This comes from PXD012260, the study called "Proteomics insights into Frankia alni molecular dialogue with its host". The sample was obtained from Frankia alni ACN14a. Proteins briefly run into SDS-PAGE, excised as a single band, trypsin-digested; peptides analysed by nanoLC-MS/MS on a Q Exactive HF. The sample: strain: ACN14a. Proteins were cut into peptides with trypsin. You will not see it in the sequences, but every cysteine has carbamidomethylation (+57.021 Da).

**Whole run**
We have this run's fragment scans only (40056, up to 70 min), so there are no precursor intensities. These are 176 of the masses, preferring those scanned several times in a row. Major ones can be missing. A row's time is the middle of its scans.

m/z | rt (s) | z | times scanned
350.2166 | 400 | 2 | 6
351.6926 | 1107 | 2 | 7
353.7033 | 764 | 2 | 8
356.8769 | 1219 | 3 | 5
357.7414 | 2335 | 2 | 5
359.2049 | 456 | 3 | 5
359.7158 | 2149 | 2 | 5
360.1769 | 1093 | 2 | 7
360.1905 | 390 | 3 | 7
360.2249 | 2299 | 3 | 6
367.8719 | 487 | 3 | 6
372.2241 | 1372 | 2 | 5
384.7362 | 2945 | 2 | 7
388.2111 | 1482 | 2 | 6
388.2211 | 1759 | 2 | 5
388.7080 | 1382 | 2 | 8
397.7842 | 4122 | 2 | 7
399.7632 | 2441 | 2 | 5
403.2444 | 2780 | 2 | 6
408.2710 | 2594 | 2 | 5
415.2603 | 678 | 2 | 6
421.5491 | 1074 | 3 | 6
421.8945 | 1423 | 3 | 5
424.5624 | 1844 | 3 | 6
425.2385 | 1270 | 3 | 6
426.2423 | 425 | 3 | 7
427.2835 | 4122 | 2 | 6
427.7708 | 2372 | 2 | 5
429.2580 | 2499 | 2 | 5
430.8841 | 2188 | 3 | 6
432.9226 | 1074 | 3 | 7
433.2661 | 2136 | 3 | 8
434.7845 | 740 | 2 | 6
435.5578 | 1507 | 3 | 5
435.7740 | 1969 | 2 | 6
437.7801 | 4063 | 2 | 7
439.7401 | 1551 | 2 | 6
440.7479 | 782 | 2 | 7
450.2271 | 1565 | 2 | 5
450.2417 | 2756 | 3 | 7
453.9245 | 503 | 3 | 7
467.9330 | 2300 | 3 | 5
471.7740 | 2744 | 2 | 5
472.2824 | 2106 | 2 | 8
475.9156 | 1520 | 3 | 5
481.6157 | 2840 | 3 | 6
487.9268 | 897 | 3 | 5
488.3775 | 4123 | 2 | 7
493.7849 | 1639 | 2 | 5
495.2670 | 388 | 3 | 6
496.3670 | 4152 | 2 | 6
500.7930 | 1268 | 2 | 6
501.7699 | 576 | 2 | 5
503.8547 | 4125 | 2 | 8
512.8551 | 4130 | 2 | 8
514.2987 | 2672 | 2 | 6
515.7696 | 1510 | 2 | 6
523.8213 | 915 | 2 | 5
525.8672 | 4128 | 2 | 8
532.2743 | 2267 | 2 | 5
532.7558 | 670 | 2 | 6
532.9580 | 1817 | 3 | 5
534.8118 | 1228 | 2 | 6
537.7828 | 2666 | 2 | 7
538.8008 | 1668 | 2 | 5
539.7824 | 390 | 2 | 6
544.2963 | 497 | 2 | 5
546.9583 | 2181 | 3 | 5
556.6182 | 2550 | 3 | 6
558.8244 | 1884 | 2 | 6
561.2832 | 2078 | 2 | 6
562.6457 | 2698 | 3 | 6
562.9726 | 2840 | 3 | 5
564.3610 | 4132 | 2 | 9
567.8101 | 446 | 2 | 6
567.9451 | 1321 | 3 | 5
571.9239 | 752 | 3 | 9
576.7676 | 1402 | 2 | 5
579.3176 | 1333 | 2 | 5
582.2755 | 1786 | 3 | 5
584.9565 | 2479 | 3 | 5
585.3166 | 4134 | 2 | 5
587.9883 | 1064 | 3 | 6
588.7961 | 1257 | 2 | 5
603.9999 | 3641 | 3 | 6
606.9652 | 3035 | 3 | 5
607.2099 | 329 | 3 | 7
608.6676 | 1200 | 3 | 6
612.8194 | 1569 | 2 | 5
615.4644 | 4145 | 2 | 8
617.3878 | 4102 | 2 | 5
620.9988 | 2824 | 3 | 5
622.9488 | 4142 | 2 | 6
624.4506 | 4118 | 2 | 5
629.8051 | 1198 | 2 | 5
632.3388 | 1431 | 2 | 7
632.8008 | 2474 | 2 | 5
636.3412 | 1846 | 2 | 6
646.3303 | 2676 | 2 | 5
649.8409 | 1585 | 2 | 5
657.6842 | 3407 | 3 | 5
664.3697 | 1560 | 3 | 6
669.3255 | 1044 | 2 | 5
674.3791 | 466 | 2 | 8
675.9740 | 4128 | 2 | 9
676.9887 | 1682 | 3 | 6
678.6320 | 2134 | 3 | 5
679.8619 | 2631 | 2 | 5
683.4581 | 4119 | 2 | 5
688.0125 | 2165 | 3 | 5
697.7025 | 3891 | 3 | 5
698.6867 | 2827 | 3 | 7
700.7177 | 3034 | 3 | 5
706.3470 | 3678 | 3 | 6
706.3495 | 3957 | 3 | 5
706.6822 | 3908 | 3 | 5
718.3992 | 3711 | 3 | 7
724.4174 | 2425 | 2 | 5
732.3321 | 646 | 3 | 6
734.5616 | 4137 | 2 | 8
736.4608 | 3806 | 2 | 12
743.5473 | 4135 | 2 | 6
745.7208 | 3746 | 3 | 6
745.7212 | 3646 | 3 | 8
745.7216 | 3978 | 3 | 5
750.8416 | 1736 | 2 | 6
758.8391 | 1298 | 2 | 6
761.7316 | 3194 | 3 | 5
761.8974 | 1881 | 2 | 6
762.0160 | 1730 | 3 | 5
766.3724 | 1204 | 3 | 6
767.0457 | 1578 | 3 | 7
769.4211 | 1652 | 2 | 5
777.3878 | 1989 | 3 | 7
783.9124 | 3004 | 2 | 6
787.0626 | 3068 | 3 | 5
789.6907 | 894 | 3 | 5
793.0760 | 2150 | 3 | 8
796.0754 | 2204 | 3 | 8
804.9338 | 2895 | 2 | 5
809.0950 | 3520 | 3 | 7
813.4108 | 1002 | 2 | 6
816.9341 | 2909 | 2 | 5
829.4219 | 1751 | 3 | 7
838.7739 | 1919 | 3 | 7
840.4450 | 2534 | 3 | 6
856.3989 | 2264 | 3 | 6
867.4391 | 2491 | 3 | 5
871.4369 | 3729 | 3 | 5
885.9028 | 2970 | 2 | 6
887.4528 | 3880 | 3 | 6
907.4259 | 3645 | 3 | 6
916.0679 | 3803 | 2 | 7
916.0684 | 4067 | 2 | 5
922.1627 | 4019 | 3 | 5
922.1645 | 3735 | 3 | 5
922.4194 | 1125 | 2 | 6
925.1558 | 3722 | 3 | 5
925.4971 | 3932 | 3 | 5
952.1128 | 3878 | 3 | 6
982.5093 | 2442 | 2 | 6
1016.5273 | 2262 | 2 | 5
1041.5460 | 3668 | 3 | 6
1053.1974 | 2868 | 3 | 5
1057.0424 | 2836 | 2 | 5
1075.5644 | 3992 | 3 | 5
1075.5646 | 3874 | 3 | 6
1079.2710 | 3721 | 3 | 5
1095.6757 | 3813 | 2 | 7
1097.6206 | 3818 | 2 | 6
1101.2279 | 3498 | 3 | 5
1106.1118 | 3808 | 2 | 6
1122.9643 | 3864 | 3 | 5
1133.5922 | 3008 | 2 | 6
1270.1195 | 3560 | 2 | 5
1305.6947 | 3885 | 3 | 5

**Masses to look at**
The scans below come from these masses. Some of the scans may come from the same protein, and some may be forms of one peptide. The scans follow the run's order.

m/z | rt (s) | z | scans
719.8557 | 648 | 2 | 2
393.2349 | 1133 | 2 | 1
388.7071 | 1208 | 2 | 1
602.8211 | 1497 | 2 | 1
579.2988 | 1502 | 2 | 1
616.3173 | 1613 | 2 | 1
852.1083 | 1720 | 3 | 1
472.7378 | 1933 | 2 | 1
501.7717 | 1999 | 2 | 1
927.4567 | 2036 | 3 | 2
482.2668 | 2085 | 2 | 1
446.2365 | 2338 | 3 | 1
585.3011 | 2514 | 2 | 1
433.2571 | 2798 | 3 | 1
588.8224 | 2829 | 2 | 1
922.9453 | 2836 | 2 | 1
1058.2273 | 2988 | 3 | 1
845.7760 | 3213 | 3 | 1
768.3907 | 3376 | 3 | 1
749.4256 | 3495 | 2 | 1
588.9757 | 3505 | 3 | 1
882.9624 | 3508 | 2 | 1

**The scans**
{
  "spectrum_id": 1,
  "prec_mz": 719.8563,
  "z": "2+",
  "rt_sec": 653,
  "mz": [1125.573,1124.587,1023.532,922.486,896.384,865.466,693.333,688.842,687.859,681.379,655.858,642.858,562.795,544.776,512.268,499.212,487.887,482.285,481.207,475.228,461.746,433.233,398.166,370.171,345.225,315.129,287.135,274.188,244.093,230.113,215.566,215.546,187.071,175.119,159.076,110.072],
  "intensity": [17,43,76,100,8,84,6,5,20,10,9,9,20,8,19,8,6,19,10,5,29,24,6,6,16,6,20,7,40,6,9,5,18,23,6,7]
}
Matched peaks: y1 +R 175.119, y2 +V 274.188, y3 +A 345.225, y4 +H 482.285, y6 +AQ 681.379, y8 +PS 865.466, y8^2 433.233, y9 +G 922.486, y9^2 461.746, y10 +T 1023.532, y10^2 512.268, y11 +T 1124.587, y11^2 562.795, b2 +GE 187.071, b3 +G 244.093, b4 +A 315.129, b5-H2O 398.166, b6-H2O 499.212, a2 159.076, a4 287.135, int. GAT 230.113, H immonium 110.072
First choice: GEGATTGPSAQHAVR (high, 99%)

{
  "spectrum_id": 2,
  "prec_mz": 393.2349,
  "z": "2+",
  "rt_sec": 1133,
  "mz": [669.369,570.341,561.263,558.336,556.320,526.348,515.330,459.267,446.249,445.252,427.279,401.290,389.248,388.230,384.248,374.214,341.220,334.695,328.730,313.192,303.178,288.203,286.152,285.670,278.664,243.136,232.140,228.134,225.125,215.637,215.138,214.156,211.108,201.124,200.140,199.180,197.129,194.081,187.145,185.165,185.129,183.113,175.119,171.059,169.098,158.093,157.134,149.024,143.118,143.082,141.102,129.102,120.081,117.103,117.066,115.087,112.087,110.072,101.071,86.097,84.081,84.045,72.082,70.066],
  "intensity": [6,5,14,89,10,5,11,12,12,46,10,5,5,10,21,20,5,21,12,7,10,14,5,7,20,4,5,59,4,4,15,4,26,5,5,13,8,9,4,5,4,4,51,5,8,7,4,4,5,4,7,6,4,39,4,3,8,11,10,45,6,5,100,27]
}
Matched peaks: y1 +R 175.119, y2 +G 232.140, y3 +A 303.178, y4 +A 374.214, y5 +A 445.252, y6 +L 558.336, b2 +VQ 228.134, b3 +L 341.220, y1-NH3 158.093, y3-NH3 286.152, y7-NH3 669.369, b2-NH3 211.108, a2 200.140, int. AA-CO 115.087, int. AA 143.082, int. LA-CO 157.134, int. LA 185.129, V immonium 72.082, Q-NH3 immonium 84.045, L/I immonium 86.097, Q immonium 101.071, R-NH3 immonium 112.087
First choice: VQLAAAGR (high, 99%)

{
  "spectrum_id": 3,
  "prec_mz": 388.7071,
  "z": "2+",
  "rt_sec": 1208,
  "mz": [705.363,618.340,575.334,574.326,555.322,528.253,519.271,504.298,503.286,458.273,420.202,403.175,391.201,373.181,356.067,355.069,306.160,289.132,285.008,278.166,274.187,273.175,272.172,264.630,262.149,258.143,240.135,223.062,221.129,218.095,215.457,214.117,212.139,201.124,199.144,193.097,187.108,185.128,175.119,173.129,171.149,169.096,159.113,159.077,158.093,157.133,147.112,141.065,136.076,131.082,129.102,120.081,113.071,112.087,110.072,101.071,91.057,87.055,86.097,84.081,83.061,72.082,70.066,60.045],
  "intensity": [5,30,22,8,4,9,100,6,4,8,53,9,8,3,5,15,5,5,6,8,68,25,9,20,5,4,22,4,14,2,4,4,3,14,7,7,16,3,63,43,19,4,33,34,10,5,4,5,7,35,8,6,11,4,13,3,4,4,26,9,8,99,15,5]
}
Matched peaks: y1 +R 175.119, y2 +M 306.160, y3 +N 420.202, y4 +V 519.271, y5 +V 618.340, b2 +AS 159.077, b3 +V 258.143, y1-NH3 158.093, y2-NH3 289.132, y3-NH3 403.175, b2-H2O 141.065, b3-H2O 240.135, a2 131.082, int. SV-CO 159.113, int. SV-H2O 169.096, int. VV-CO 171.149, int. SV 187.108, int. VV 199.144, int. VN 214.117, S immonium 60.045, V immonium 72.082, N immonium 87.055, R-NH3 immonium 112.087
First choice: ASVVNMR (high, 99%)

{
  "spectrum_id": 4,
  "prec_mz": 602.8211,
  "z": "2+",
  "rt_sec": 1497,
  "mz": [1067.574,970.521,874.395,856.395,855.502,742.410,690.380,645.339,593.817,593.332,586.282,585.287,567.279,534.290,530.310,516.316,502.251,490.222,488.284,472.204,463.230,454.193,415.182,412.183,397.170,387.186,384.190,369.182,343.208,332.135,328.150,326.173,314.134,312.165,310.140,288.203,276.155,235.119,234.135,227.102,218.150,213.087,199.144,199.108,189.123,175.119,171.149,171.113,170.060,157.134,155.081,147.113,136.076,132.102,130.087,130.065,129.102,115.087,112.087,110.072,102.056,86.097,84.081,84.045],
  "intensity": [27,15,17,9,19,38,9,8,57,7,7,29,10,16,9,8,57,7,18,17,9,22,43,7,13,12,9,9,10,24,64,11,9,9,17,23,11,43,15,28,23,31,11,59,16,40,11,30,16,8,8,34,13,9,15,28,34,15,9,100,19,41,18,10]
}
Matched peaks: y1 +K 147.113, y2 +A 218.150, y5 +GQL 516.316, y7 +PE 742.410, y9 +DL 970.521, y10 +P 1067.574, y10^2 534.290, b2 +HP 235.119, b4 +DL 463.230, y1-H2O 129.102, y1-NH3 130.087, b3-H2O 332.135, b8-H2O 856.395, precursor-H2O^2 593.817, int. PDL 326.173, int. PEGQ 412.183, E-H2O immonium 84.045, K-NH3 immonium 84.081, L/I immonium 86.097, E immonium 102.056, H immonium 110.072
First choice: HPDLPEGQLAK (high, 99%)

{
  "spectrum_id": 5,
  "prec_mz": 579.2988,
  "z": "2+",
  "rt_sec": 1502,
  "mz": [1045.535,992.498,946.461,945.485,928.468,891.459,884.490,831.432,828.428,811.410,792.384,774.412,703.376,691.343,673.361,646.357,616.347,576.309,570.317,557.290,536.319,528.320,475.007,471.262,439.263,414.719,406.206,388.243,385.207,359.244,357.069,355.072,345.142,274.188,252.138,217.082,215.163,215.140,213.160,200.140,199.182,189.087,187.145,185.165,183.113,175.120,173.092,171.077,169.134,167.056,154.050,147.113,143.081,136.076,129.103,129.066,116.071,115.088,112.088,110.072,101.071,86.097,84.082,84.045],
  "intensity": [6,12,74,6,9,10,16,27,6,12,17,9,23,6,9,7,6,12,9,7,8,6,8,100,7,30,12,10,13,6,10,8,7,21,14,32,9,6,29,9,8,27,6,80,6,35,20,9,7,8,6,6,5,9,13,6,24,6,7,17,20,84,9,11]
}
Matched peaks: y1 +R 175.120, y3 +RG 388.243, y7 828.428, y7^2 414.719, y8^2 +L 471.262, b2 +TD 217.082, y7-NH3 811.410, y7-NH3^2 406.206, a2 189.087, L/I immonium 86.097, R-NH3 immonium 112.088
First choice: TDLPLDDRGR (fairly high, 90%)

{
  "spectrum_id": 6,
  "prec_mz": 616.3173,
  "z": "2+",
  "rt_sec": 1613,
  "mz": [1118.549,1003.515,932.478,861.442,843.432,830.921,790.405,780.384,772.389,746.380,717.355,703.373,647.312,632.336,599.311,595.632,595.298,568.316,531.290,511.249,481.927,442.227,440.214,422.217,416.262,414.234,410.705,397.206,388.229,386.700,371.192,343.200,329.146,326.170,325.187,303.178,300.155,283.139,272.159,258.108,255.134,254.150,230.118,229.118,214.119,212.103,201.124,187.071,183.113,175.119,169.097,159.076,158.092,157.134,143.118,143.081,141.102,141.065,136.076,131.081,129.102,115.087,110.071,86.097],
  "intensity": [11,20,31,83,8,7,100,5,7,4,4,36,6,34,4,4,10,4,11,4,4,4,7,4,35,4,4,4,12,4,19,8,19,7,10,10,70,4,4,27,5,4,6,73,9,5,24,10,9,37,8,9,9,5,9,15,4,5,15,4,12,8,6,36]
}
Matched peaks: y1 +R 175.119, y4 +AAV 416.262, y5 +D 531.290, y6 +T 632.336, y7 +A 703.373, y8 +S 790.405, y9 +A 861.442, y10 +A 932.478, y11 +A 1003.515, y12 +D 1118.549, b2 +LD 229.118, b3 +A 300.155, b4 +A 371.192, b5 +A 442.227, y1-NH3 158.092, y8-H2O 772.389, y8-H2O^2 386.700, y9-H2O 843.432, y9-H2O^2 422.217, b6-H2O 511.249, a2 201.124, a3 272.159, a4 343.200, a5 414.234, int. AA-CO 115.087, int. AS-CO 131.081, int. AS-H2O 141.065, int. AA 143.081, int. AS 159.076, int. DA 187.071, int. AAA 214.119, int. DAA 258.108, int. DAAA 329.146, L/I immonium 86.097
First choice: LDAAASATDAAVR (high, 99%)

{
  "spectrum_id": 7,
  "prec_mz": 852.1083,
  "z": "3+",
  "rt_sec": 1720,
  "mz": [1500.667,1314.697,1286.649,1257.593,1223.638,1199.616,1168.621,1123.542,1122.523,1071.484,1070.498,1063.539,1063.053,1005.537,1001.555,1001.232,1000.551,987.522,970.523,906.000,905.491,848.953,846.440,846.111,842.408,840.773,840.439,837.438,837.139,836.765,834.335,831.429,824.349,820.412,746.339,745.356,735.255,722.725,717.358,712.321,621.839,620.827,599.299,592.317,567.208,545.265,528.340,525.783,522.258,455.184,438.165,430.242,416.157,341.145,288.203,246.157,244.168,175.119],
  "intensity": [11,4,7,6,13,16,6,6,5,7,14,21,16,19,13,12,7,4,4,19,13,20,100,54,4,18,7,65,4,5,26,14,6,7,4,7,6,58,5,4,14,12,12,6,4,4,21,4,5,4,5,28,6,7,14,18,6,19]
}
Matched peaks: y1 +R 175.119, y4 +PGT 430.242, y10^2 592.317, y11^2 +G 620.827, y17^2 848.953, y18^2 +I 905.491, y20^2 +AE 1005.537, b5 545.265, b7 +AE 745.356, b11^2 522.258, b21^2 1063.053, y11-NH3 1223.638, y17-NH3^2 840.439, b13-H2O^2 599.299, a7 717.358, precursor-H2O^3 846.111, precursor-NH3^3 846.440, y18^2 13C 906.000
First choice: TTADRAEIGAGATVGPYSHLRPGTR (fairly high, 90%)

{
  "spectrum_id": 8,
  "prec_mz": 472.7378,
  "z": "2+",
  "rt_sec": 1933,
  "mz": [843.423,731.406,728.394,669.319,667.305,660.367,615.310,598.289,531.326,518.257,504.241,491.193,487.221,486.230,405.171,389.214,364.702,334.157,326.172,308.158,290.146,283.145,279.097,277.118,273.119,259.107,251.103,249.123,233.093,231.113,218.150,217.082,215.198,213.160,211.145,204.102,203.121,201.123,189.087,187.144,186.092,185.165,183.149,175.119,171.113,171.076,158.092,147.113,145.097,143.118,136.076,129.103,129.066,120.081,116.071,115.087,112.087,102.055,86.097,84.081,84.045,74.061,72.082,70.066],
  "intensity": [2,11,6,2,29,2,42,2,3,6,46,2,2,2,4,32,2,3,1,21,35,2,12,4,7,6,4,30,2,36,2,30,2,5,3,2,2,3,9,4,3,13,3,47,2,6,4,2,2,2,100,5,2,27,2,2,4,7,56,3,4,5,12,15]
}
Against scan 5, this peptide measures about 213.12 Da lighter. The peaks in common include scan 5's b2 and y1. Moved by the same mass, divided by the ion's charge: that scan's y7 to 615.310 (y5 here), y7^2 to 308.158 (y5^2 here), y8^2 to 364.702 (y6^2 here).
Matched peaks: y1 +R 175.119, y2 +D 290.146, y3 +D 405.171, y4 +L 518.257, y5 +P 615.310, y5^2 308.158, y6 +L 728.394, y6^2 364.702, y7 +D 843.423, b2 +TD 217.082, y1-NH3 158.092, y2-NH3 273.119, y5-NH3 598.289, a1 74.061, a2 189.087, int. DLP 326.172, P immonium 70.066, L/I immonium 86.097, R-NH3 immonium 112.087
First choice: TDLPLDDR (high, 99%)

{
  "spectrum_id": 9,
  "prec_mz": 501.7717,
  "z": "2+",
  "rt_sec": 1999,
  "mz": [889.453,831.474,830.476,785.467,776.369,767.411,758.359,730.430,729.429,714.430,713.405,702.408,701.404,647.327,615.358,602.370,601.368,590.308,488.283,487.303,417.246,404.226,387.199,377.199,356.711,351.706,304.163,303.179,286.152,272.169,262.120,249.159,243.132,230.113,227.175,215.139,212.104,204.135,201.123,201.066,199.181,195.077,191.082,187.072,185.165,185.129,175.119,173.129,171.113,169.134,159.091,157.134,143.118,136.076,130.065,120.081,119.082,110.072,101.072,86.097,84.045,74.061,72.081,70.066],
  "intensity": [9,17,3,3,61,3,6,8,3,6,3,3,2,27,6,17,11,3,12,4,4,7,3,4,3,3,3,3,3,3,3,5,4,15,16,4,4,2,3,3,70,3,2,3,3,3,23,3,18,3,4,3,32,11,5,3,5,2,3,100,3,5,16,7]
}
Matched peaks: y1 +R 175.119, y2 +Q 303.179, y3 +T 404.226, y4 +W 590.308, y5 +G 647.327, y6 +E 776.369, y7 +I 889.453, b2 +II 227.175, y2-NH3 286.152, y3-NH3 387.199, y6-H2O 758.359, a2 199.181, int. EG 187.072, int. TQ-H2O 212.104, int. IE-CO 215.139, int. TQ 230.113, int. IE 243.132, T immonium 74.061, E-H2O immonium 84.045, L/I immonium 86.097, Q immonium 101.072, W immonium 159.091
First choice: IIEGWTQR (high, 99%)
Apparently also in the isolation window: AVTQLALER/2 at m/z 500.79, with b2 171.113, y2 304.163, y3 417.246, y4 488.283, y5 601.368, y6 729.429, y7 830.476

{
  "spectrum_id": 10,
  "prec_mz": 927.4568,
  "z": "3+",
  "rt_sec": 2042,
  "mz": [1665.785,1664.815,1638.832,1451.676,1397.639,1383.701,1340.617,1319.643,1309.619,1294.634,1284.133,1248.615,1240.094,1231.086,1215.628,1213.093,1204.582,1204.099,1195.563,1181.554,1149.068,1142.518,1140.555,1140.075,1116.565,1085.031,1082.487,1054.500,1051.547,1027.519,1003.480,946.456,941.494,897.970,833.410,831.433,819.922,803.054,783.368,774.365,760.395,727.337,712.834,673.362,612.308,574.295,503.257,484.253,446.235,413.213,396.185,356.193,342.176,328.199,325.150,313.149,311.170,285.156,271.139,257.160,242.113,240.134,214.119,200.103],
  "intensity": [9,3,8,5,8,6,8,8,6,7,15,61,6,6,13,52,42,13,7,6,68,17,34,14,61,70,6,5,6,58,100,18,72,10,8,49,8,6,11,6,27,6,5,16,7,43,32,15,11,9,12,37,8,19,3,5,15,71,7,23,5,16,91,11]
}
Matched peaks: y4 446.235, y5 +G 503.257, y6 +A 574.295, y7 +V 673.362, y8 +S 760.395, y9 +A 831.433, y10 +D 946.456, y11 +G 1003.480, y12 +L 1116.565, y13 +V 1215.628, y18 1638.832, y18^2 819.922, y19^2 +R 897.970, y20^2 +S 941.494, y22^2 +GD 1027.519, y23^2 +D 1085.031, y24^2 +Q 1149.068, y25^2 +Q 1213.093, y26^2 +A 1248.615, y27^2 +A 1284.133, y28^2 +A 1319.643, b3 +AAA 214.119, b4 +A 285.156, b5 +A 356.193, b6 +Q 484.253, b7 +Q 612.308, b8 +D 727.337, b12 1142.518, b14 +PT 1340.617, b15 +G 1397.639, b17^2 +PA 783.368, b18 +V 1664.815, b23^2 1054.500, y24-NH3^2 1140.555, y25-NH3^2 1204.582, y26-NH3^2 1240.094, b17-H2O^2 774.365, b29-H2O^2 1294.634, a4 257.160, a5 328.199, int. AQ 200.103, int. GPS 242.113, int. AAQ 271.139, int. AGPS 313.149, int. AAAQ 342.176
First choice: AAAAAQQDGDSRPTGPAVLGDASVAGPSSR (high, 99%)

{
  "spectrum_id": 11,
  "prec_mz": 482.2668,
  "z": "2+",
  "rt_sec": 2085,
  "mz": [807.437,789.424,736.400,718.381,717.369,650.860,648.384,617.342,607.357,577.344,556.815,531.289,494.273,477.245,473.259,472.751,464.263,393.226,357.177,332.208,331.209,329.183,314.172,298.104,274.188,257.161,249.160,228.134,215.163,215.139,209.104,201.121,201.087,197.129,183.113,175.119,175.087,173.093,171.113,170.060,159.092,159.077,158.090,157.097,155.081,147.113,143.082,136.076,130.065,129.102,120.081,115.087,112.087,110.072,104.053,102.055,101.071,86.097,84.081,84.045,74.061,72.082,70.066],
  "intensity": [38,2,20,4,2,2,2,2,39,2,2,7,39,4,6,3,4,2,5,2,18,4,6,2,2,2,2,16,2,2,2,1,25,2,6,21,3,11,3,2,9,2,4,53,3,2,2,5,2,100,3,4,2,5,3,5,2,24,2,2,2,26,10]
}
Matched peaks: y1 +R 175.119, y2 +V 274.188, y3 +G 331.209, y4 +Y 494.273, y5 +I 607.357, y6 +E 736.400, y7 +A 807.437, b2 +GV 157.097, b3 +A 228.134, b4 +E 357.177, y1-NH3 158.090, y2-NH3 257.161, y4-NH3 477.245, a2 129.102, a4 329.183, precursor-H2O^2 473.259, int. VA 171.113, int. AE-CO 173.093, int. AE 201.087, int. AEI 314.172, V immonium 72.082, E-H2O immonium 84.045, L/I immonium 86.097, E immonium 102.055, R-NH3 immonium 112.087, Y immonium 136.076
First choice: GVAEIYGVR (high, 99%)
Apparently also in the isolation window: QGEALAAFR/2 at m/z 481.76, with y3 393.226, y4 464.263, y5 577.344, y6 648.384

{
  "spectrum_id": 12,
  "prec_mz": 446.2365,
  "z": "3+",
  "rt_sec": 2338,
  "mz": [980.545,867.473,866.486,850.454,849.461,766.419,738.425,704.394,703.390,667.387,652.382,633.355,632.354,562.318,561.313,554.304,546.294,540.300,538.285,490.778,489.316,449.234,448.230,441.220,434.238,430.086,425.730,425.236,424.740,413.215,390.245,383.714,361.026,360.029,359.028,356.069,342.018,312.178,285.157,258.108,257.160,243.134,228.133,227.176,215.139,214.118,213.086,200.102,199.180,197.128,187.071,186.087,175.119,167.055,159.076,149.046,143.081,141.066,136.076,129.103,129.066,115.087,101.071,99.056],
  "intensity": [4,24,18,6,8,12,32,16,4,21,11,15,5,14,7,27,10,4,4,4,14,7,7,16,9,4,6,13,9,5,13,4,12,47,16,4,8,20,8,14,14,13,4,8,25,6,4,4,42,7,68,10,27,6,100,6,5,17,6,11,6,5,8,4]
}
Matched peaks: y1 +R 175.119, y2 +H 312.178, y3 +E 441.220, y4 +I 554.304, y5 +I 667.387, y6 +A 738.425, y7 +Q 866.486, y10^2 +GGV 540.300, b2 +DA 187.071, b3 +A 258.108, y7-NH3 849.461, y7-H2O^2 424.740, y7-NH3^2 425.236, a2 159.076, int. AA-CO 115.087, int. AG 129.066, int. AA 143.081, int. AGG 186.087, int. QA 200.102, int. GGV 214.118, int. IE-CO 215.139, int. VQ 228.133, int. IE 243.134, int. GVQ 285.157, Q immonium 101.071
First choice: DAAGGVQAIIEHR (high, 99%)
Apparently also in the isolation window: LIELTNYVSKR/3 at m/z 445.93, with b2 227.176, y3 390.245, y4 489.316, y5 652.382, y6 766.419, y7 867.473, y8 980.545

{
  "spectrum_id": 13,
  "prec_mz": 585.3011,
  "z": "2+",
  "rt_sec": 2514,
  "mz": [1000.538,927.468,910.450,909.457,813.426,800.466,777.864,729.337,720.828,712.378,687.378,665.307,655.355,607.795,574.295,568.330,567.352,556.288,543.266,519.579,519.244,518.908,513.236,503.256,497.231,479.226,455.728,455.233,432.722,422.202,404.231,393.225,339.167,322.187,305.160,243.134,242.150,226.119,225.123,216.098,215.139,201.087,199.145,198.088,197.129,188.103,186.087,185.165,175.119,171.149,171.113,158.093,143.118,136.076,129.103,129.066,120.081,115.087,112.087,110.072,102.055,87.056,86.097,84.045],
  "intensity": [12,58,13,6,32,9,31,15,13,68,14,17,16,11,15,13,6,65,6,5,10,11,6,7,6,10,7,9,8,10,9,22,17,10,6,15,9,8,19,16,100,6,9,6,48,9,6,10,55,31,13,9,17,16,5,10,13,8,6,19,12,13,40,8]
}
Matched peaks: y1 +R 175.119, y2 +F 322.187, y3 +A 393.225, y4 +Y 556.288, y5 +V 655.355, y6 +G 712.378, y7 +T 813.426, y8 +N 927.468, b2 +EI 243.134, y1-NH3 158.093, y2-NH3 305.160, y8-H2O 909.457, y8-NH3 910.450, y8-H2O^2 455.233, y8-NH3^2 455.728, b2-H2O 225.123, b3-H2O 339.167, b5-H2O 497.231, a1 102.055, a2 215.139, int. NT-CO 188.103, int. NT-H2O 198.088, int. NT 216.098, E-H2O immonium 84.045, L/I immonium 86.097, N immonium 87.056, R-NH3 immonium 112.087, F immonium 120.081, Y immonium 136.076
First choice: EINTGVYAFR (high, 99%)

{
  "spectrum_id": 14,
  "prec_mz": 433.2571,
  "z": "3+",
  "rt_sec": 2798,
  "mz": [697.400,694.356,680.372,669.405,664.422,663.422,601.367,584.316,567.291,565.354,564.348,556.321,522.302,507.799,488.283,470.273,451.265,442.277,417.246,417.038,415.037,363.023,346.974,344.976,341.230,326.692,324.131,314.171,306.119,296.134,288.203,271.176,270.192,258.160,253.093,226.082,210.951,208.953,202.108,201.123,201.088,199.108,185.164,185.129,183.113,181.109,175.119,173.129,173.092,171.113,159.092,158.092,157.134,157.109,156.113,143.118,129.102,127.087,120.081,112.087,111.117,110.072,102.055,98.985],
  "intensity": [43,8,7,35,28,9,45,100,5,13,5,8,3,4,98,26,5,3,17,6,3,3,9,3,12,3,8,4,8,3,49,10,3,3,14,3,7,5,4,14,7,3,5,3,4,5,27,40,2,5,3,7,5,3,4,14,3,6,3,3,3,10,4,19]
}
Matched peaks: y1 +R 175.119, y2 +L 288.203, y3 +E 417.246, y4 +A 488.283, y5 +L 601.367, b2 +RL 270.192, b3 +A 341.230, b4 +E 470.273, b5 +N 584.316, b6 +L 697.400, y1-H2O 157.109, y1-NH3 158.092, y2-NH3 271.176, b2-NH3^2 127.087, b5-NH3 567.291, b6-NH3 680.372, a4 442.277, a5 556.321, a6 669.405, int. LA-CO 157.134, int. AE-CO 173.092, int. LA 185.129, int. AE 201.088, int. LAE 314.171, E immonium 102.055, R-NH3 immonium 112.087
First choice: RLAENLLAELR (high, 99%)

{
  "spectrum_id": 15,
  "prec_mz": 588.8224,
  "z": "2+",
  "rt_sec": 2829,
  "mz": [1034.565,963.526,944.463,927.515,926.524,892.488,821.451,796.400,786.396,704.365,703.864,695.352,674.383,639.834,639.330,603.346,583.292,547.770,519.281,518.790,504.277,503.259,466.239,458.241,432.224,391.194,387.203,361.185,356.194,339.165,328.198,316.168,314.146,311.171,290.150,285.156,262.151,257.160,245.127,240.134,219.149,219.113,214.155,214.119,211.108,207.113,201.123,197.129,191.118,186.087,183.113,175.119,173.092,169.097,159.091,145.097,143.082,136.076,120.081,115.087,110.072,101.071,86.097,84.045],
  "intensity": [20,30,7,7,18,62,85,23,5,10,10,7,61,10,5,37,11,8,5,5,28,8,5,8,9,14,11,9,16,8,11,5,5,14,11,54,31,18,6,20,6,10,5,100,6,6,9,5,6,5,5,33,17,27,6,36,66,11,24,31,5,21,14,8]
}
Matched peaks: y1 +R 175.119, y2 +S 262.151, y3 +E 391.194, y4 +L 504.277, y5 +V 603.346, y6 +A 674.383, y7 +F 821.451, y8 +A 892.488, y9 +A 963.526, y10 +A 1034.565, b2 +AA 143.082, b3 +A 214.119, b4 +A 285.156, b5 +A 356.194, b6 +F 503.259, y2-NH3 245.127, a2 115.087, a4 257.160, a5 328.198, int. AF-CO 191.118, int. AF 219.113, int. AAF 290.150, int. AAAF 361.185, E-H2O immonium 84.045, L/I immonium 86.097, F immonium 120.081
First choice: AAAAAFAVLESR (high, 99%)

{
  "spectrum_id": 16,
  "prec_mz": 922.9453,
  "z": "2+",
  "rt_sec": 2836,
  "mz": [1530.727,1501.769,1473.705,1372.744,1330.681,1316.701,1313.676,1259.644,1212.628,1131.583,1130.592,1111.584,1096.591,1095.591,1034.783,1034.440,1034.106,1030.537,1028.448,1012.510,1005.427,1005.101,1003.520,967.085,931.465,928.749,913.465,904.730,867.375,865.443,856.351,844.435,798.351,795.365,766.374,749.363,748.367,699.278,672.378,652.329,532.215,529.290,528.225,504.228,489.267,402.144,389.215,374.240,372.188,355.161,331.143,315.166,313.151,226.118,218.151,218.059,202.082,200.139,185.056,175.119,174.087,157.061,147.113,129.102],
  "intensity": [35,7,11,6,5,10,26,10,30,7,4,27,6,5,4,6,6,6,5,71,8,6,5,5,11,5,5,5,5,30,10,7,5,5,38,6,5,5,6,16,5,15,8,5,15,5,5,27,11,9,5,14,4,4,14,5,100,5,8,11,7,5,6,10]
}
Matched peaks: y1 +K 147.113, y2 +A 218.151, y4 +GV 374.240, y5 +D 489.267, y6 +Y 652.329, y7 +N 766.374, y8 +V 865.443, y9 +F 1012.510, y10 +V 1111.584, y11 +T 1212.628, y12 +T 1313.676, y13 +C 1473.705, y14 +G 1530.727, b2 +SN 202.082, b3 +I 315.166, b4 +G 372.188, b5 +C 532.215, y1-H2O 129.102, y2-H2O 200.139, y7-H2O 748.367, b2-NH3 185.056, b4-NH3 355.161, a2 174.087, a5 504.228, int. GC 218.059, int. IGC 331.143
First choice: SNIGCTTVFVNYDGVAK (high, 99%)

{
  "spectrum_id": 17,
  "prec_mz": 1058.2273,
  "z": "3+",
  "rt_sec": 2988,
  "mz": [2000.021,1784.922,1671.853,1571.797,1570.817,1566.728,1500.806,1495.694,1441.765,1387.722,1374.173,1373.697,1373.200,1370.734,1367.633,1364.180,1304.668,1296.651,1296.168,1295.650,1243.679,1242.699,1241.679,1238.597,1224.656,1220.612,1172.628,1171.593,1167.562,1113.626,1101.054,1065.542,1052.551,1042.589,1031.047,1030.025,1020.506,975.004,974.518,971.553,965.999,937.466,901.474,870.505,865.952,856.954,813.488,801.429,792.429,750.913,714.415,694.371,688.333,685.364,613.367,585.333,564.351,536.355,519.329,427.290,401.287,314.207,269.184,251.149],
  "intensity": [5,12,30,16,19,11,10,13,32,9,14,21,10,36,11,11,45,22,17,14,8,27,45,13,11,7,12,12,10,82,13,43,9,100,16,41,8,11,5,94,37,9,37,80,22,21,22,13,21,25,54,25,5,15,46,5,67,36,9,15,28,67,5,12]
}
Matched peaks: none
First choice: not identified

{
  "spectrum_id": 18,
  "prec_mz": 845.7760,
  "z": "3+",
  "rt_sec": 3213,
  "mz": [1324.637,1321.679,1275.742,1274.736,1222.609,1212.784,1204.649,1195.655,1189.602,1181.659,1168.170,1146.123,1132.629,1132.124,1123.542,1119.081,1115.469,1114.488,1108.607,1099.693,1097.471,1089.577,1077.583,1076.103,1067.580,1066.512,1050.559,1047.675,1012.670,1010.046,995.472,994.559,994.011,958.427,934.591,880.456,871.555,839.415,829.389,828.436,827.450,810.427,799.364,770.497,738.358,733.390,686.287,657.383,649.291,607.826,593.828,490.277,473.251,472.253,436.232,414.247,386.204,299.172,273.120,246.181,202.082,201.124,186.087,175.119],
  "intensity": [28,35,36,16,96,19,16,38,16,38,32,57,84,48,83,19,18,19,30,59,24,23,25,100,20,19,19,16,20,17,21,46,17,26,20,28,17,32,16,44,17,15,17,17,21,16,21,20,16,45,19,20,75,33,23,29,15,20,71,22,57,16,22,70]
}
Matched peaks: y1 +R 175.119, y7 733.390, y8 +F 880.456, y9 +D 995.472, y10 +A 1066.512, y11 +G 1123.542, y12 +V 1222.609, y13 +V 1321.679, y19^2 994.011, y20^2 +L 1050.559, y21^2 +H 1119.081, b2 +NA 186.087, b3 +I 299.172, b4 +H 436.232, b10 1077.583, b11^2 +H 607.826, b16^2 828.436, y3-NH3 386.204
First choice: NAIHLATLGWHVVGADFSATAVER (high, 99%)
Apparently also in the isolation window: AQVGRVPLLLLDSDVEDNQPAER/3 at m/z 845.45, with y4 472.253, b9 934.591, y8 958.427, b10 1047.675

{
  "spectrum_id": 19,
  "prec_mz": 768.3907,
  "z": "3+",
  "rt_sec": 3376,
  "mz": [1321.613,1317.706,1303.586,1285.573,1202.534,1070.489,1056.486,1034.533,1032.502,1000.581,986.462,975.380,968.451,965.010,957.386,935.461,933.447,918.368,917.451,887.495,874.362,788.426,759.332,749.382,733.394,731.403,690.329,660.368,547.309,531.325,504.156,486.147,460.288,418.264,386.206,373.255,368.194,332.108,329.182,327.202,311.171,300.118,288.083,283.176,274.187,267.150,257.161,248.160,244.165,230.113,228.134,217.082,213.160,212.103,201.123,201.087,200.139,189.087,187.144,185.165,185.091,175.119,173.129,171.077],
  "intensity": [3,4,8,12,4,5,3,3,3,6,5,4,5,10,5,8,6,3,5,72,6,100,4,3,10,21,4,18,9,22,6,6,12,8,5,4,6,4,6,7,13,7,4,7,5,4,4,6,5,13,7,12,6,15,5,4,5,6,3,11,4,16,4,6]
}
Matched peaks: y1 +R 175.119, y2 +V 274.187, y3 +V 373.255, y4 +S 460.288, y5 +A 531.325, y6 +E 660.368, y7 +A 731.403, y8 +G 788.426, y9 +V 887.495, y10 +I 1000.581, y13 +TDT 1317.706, y22^3 749.382, b3 +GAT 230.113, b4 +V 329.182, b5 +G 386.206, b10 986.462, b12 +TD 1202.534, b13 +T 1303.586, y2-NH3 257.161, b3-H2O 212.103, b4-H2O 311.171, b5-H2O 368.194, b10-H2O 968.451, b13-H2O 1285.573, int. TV-CO 173.129, int. IV-CO 185.165, int. TD-CO 189.087, int. AE 201.087, int. TV 201.123, int. IV 213.160, int. TD 217.082, int. VGA 228.134
First choice: GATVGPECTLTDTIVGAEASVVR (high, 99%)

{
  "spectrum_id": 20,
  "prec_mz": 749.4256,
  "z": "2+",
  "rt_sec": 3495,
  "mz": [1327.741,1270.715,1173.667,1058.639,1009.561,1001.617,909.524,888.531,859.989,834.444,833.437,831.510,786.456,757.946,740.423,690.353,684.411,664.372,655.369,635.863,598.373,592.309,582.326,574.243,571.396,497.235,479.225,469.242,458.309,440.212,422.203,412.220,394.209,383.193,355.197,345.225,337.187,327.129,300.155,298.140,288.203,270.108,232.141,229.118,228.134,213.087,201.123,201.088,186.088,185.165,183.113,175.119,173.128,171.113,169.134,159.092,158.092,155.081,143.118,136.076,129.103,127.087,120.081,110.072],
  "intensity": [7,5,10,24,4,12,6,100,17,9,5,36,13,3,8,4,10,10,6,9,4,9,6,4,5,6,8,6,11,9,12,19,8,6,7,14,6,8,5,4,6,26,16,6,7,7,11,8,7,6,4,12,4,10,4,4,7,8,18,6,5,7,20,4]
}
Matched peaks: y1 +R 175.119, y2 +G 232.141, y3 +L 345.225, y4 +L 458.309, y5 +L 571.396, y7 +PY 831.510, y8 +G 888.531, y9 +L 1001.617, y10 +G 1058.639, y11 +D 1173.667, y12 +P 1270.715, y12^2 635.863, y13 +G 1327.741, y13^2 664.372, b2 +GI 171.113, b3 +G 228.134, b5 +PD 440.212, b6 +G 497.235, y1-NH3 158.092, y13-H2O^2 655.369, b5-H2O 422.203, b6-H2O 479.225, b7-H2O 592.309, a2 143.118, a5 412.220, a6 469.242, precursor-H2O^2 740.423, int. GP-CO 127.087, int. GP 155.081, int. PD 213.087, int. GPD 270.108, int. GPDG 327.129, int. IGPD 383.193, Y immonium 136.076
First choice: GIGPDGLGPYLLLGR (high, 99%)

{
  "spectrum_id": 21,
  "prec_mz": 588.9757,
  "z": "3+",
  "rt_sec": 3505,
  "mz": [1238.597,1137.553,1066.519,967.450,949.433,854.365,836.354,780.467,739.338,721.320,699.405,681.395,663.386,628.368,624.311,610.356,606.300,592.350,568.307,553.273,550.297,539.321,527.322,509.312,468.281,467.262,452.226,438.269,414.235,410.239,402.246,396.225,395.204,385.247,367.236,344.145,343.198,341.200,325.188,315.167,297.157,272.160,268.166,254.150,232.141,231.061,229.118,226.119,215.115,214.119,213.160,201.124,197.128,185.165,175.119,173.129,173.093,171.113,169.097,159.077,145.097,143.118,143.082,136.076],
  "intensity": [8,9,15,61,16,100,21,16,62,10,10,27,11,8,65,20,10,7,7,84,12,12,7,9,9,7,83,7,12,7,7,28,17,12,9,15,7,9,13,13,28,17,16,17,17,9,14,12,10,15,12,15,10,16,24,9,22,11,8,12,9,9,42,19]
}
Matched peaks: y1 +R 175.119, y2 +G 232.141, y3 +Y 395.204, y4 +G 452.226, y5 +T 553.273, y6 +A 624.311, y7 +D 739.338, y8 +D 854.365, y9 +L 967.450, y10 +V 1066.519, y11 +A 1137.553, y12 +T 1238.597, b2 +AA 143.082, b3 +A 214.119, b4 +T 315.167, b5 +V 414.235, b6 +L 527.322, b7 +T 628.368, b8 +A 699.405, y2-NH3 215.115, y6-H2O 606.300, y7-H2O 721.320, y8-H2O 836.354, y9-H2O 949.433, b4-H2O 297.157, b5-H2O 396.225, b6-H2O 509.312, b7-H2O 610.356, b8-H2O 681.395, b9-H2O 780.467, int. AV-CO 143.118, int. AT-CO 145.097, int. TG 159.077, int. AV 171.113, int. AT 173.093, int. TV-CO 173.129, int. VL-CO 185.165, int. TV 201.124, int. VL 213.160, int. LD 229.118, int. DD 231.061, int. ATV-H2O 254.150, int. ATV 272.160, int. AATV 343.198, int. LDD 344.145, int. ATVL 385.247, Y immonium 136.076
First choice: AAATVLTAVLDDATGYGR (high, 99%)

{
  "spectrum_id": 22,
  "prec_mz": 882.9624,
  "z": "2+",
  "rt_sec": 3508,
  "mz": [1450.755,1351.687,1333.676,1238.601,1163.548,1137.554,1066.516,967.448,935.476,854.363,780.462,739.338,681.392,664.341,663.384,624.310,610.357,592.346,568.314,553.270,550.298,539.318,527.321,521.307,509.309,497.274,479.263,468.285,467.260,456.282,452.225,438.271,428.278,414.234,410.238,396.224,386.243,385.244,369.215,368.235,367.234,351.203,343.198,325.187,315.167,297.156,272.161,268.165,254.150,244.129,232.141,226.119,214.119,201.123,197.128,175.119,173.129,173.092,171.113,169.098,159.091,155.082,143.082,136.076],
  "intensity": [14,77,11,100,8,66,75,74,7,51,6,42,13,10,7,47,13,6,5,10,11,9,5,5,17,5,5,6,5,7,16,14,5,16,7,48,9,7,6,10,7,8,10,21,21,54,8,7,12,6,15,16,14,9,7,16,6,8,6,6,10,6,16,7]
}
Same neutral mass as scan 21, at another charge and at about the same time. The peaks in common include scan 21's y5, y6, y7, y8, y9, y10, y11 and y12.
Matched peaks: y1 +R 175.119, y2 +G 232.141, y4 +GY 452.225, y5 +T 553.270, y6 +A 624.310, y7 +D 739.338, y8 +D 854.363, y9 +L 967.448, y10 +V 1066.516, y11 +A 1137.554, y12 +T 1238.601, y13 +L 1351.687, y14 +V 1450.755, b2 +AA 143.082, b3 +A 214.119, b4 +T 315.167, b5 +V 414.234, b6 +L 527.321, y13-H2O 1333.676, b4-H2O 297.156, b5-H2O 396.224, b6-H2O 509.309, b7-H2O 610.357, b8-H2O 681.392, b9-H2O 780.462, int. AT-H2O 155.082, int. AV 171.113, int. AT 173.092, int. TV-CO 173.129, int. TV 201.123, int. AAT-H2O 226.119, int. AAT 244.129, int. ATV-H2O 254.150, int. ATV 272.161, int. AATV 343.198, int. ATVL 385.244, Y immonium 136.076
First choice: AAATVLTAVLDDATGYGR (high, 99%)

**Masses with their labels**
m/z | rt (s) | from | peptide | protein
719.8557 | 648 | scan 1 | GEGATTGPSAQHAVR | NADH dehydrogenase (Q0RCH4)
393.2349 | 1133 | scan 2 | VQLAAAGR | glmU
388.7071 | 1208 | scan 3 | ASVVNMR | rnc
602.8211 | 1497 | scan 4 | HPDLPEGQLAK | rnc
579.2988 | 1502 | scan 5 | TDLPLDDRGR | NADH dehydrogenase (Q0RCH4)
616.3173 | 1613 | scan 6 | LDAAASATDAAVR | NADH dehydrogenase (Q0RCH4)
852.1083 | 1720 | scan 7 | TTADRAEIGAGATVGPYSHLRPGTR | glmU
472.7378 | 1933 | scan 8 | TDLPLDDR | NADH dehydrogenase (Q0RCH4)
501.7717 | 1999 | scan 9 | IIEGWTQR | glmU
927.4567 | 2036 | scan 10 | AAAAAQQDGDSRPTGPAVLGDASVAGPSSR | rnc
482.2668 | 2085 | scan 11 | GVAEIYGVR | NADH dehydrogenase (Q0RCH4)
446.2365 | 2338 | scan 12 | DAAGGVQAIIEHR | glmU
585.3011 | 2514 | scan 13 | EINTGVYAFR | glmU
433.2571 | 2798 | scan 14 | RLAENLLAELR | NADH dehydrogenase (Q0RCH4)
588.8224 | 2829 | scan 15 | AAAAAFAVLESR | rnc
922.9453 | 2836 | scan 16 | SNIGCTTVFVNYDGVAK | glmU
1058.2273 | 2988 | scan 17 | no label | -
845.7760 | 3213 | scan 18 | NAIHLATLGWHVVGADFSATAVER | Methyltransferase (Q0RLQ9)
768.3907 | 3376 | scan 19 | GATVGPECTLTDTIVGAEASVVR | glmU
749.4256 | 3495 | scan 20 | GIGPDGLGPYLLLGR | rnc
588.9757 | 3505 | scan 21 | AAATVLTAVLDDATGYGR | glmU
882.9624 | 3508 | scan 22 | AAATVLTAVLDDATGYGR | glmU

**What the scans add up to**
- Scans 1, 5, 6, 8, 11 and 14: 6 peptides of NADH dehydrogenase (FRAAL6227, Q0RCH4). These scans cover residues 149-161, 278-287, 317-331, 335-345 and 368-376 of its 509 residues.
- Scans 2, 7, 9, 12, 13, 16, 19, 21 and 22: 8 peptides of Bifunctional protein GlmU (glmU, Q0RCC2). These scans cover residues 106-123, 127-139, 150-159, 213-220, 272-319, 358-374 and 427-434 of its 545 residues.
- Scans 3, 4, 10, 15 and 20: 5 peptides of Ribonuclease 3 (rnc, Q0RDN0). These scans cover residues 69-79, 82-88, 96-110 and 225-266 of its 272 residues.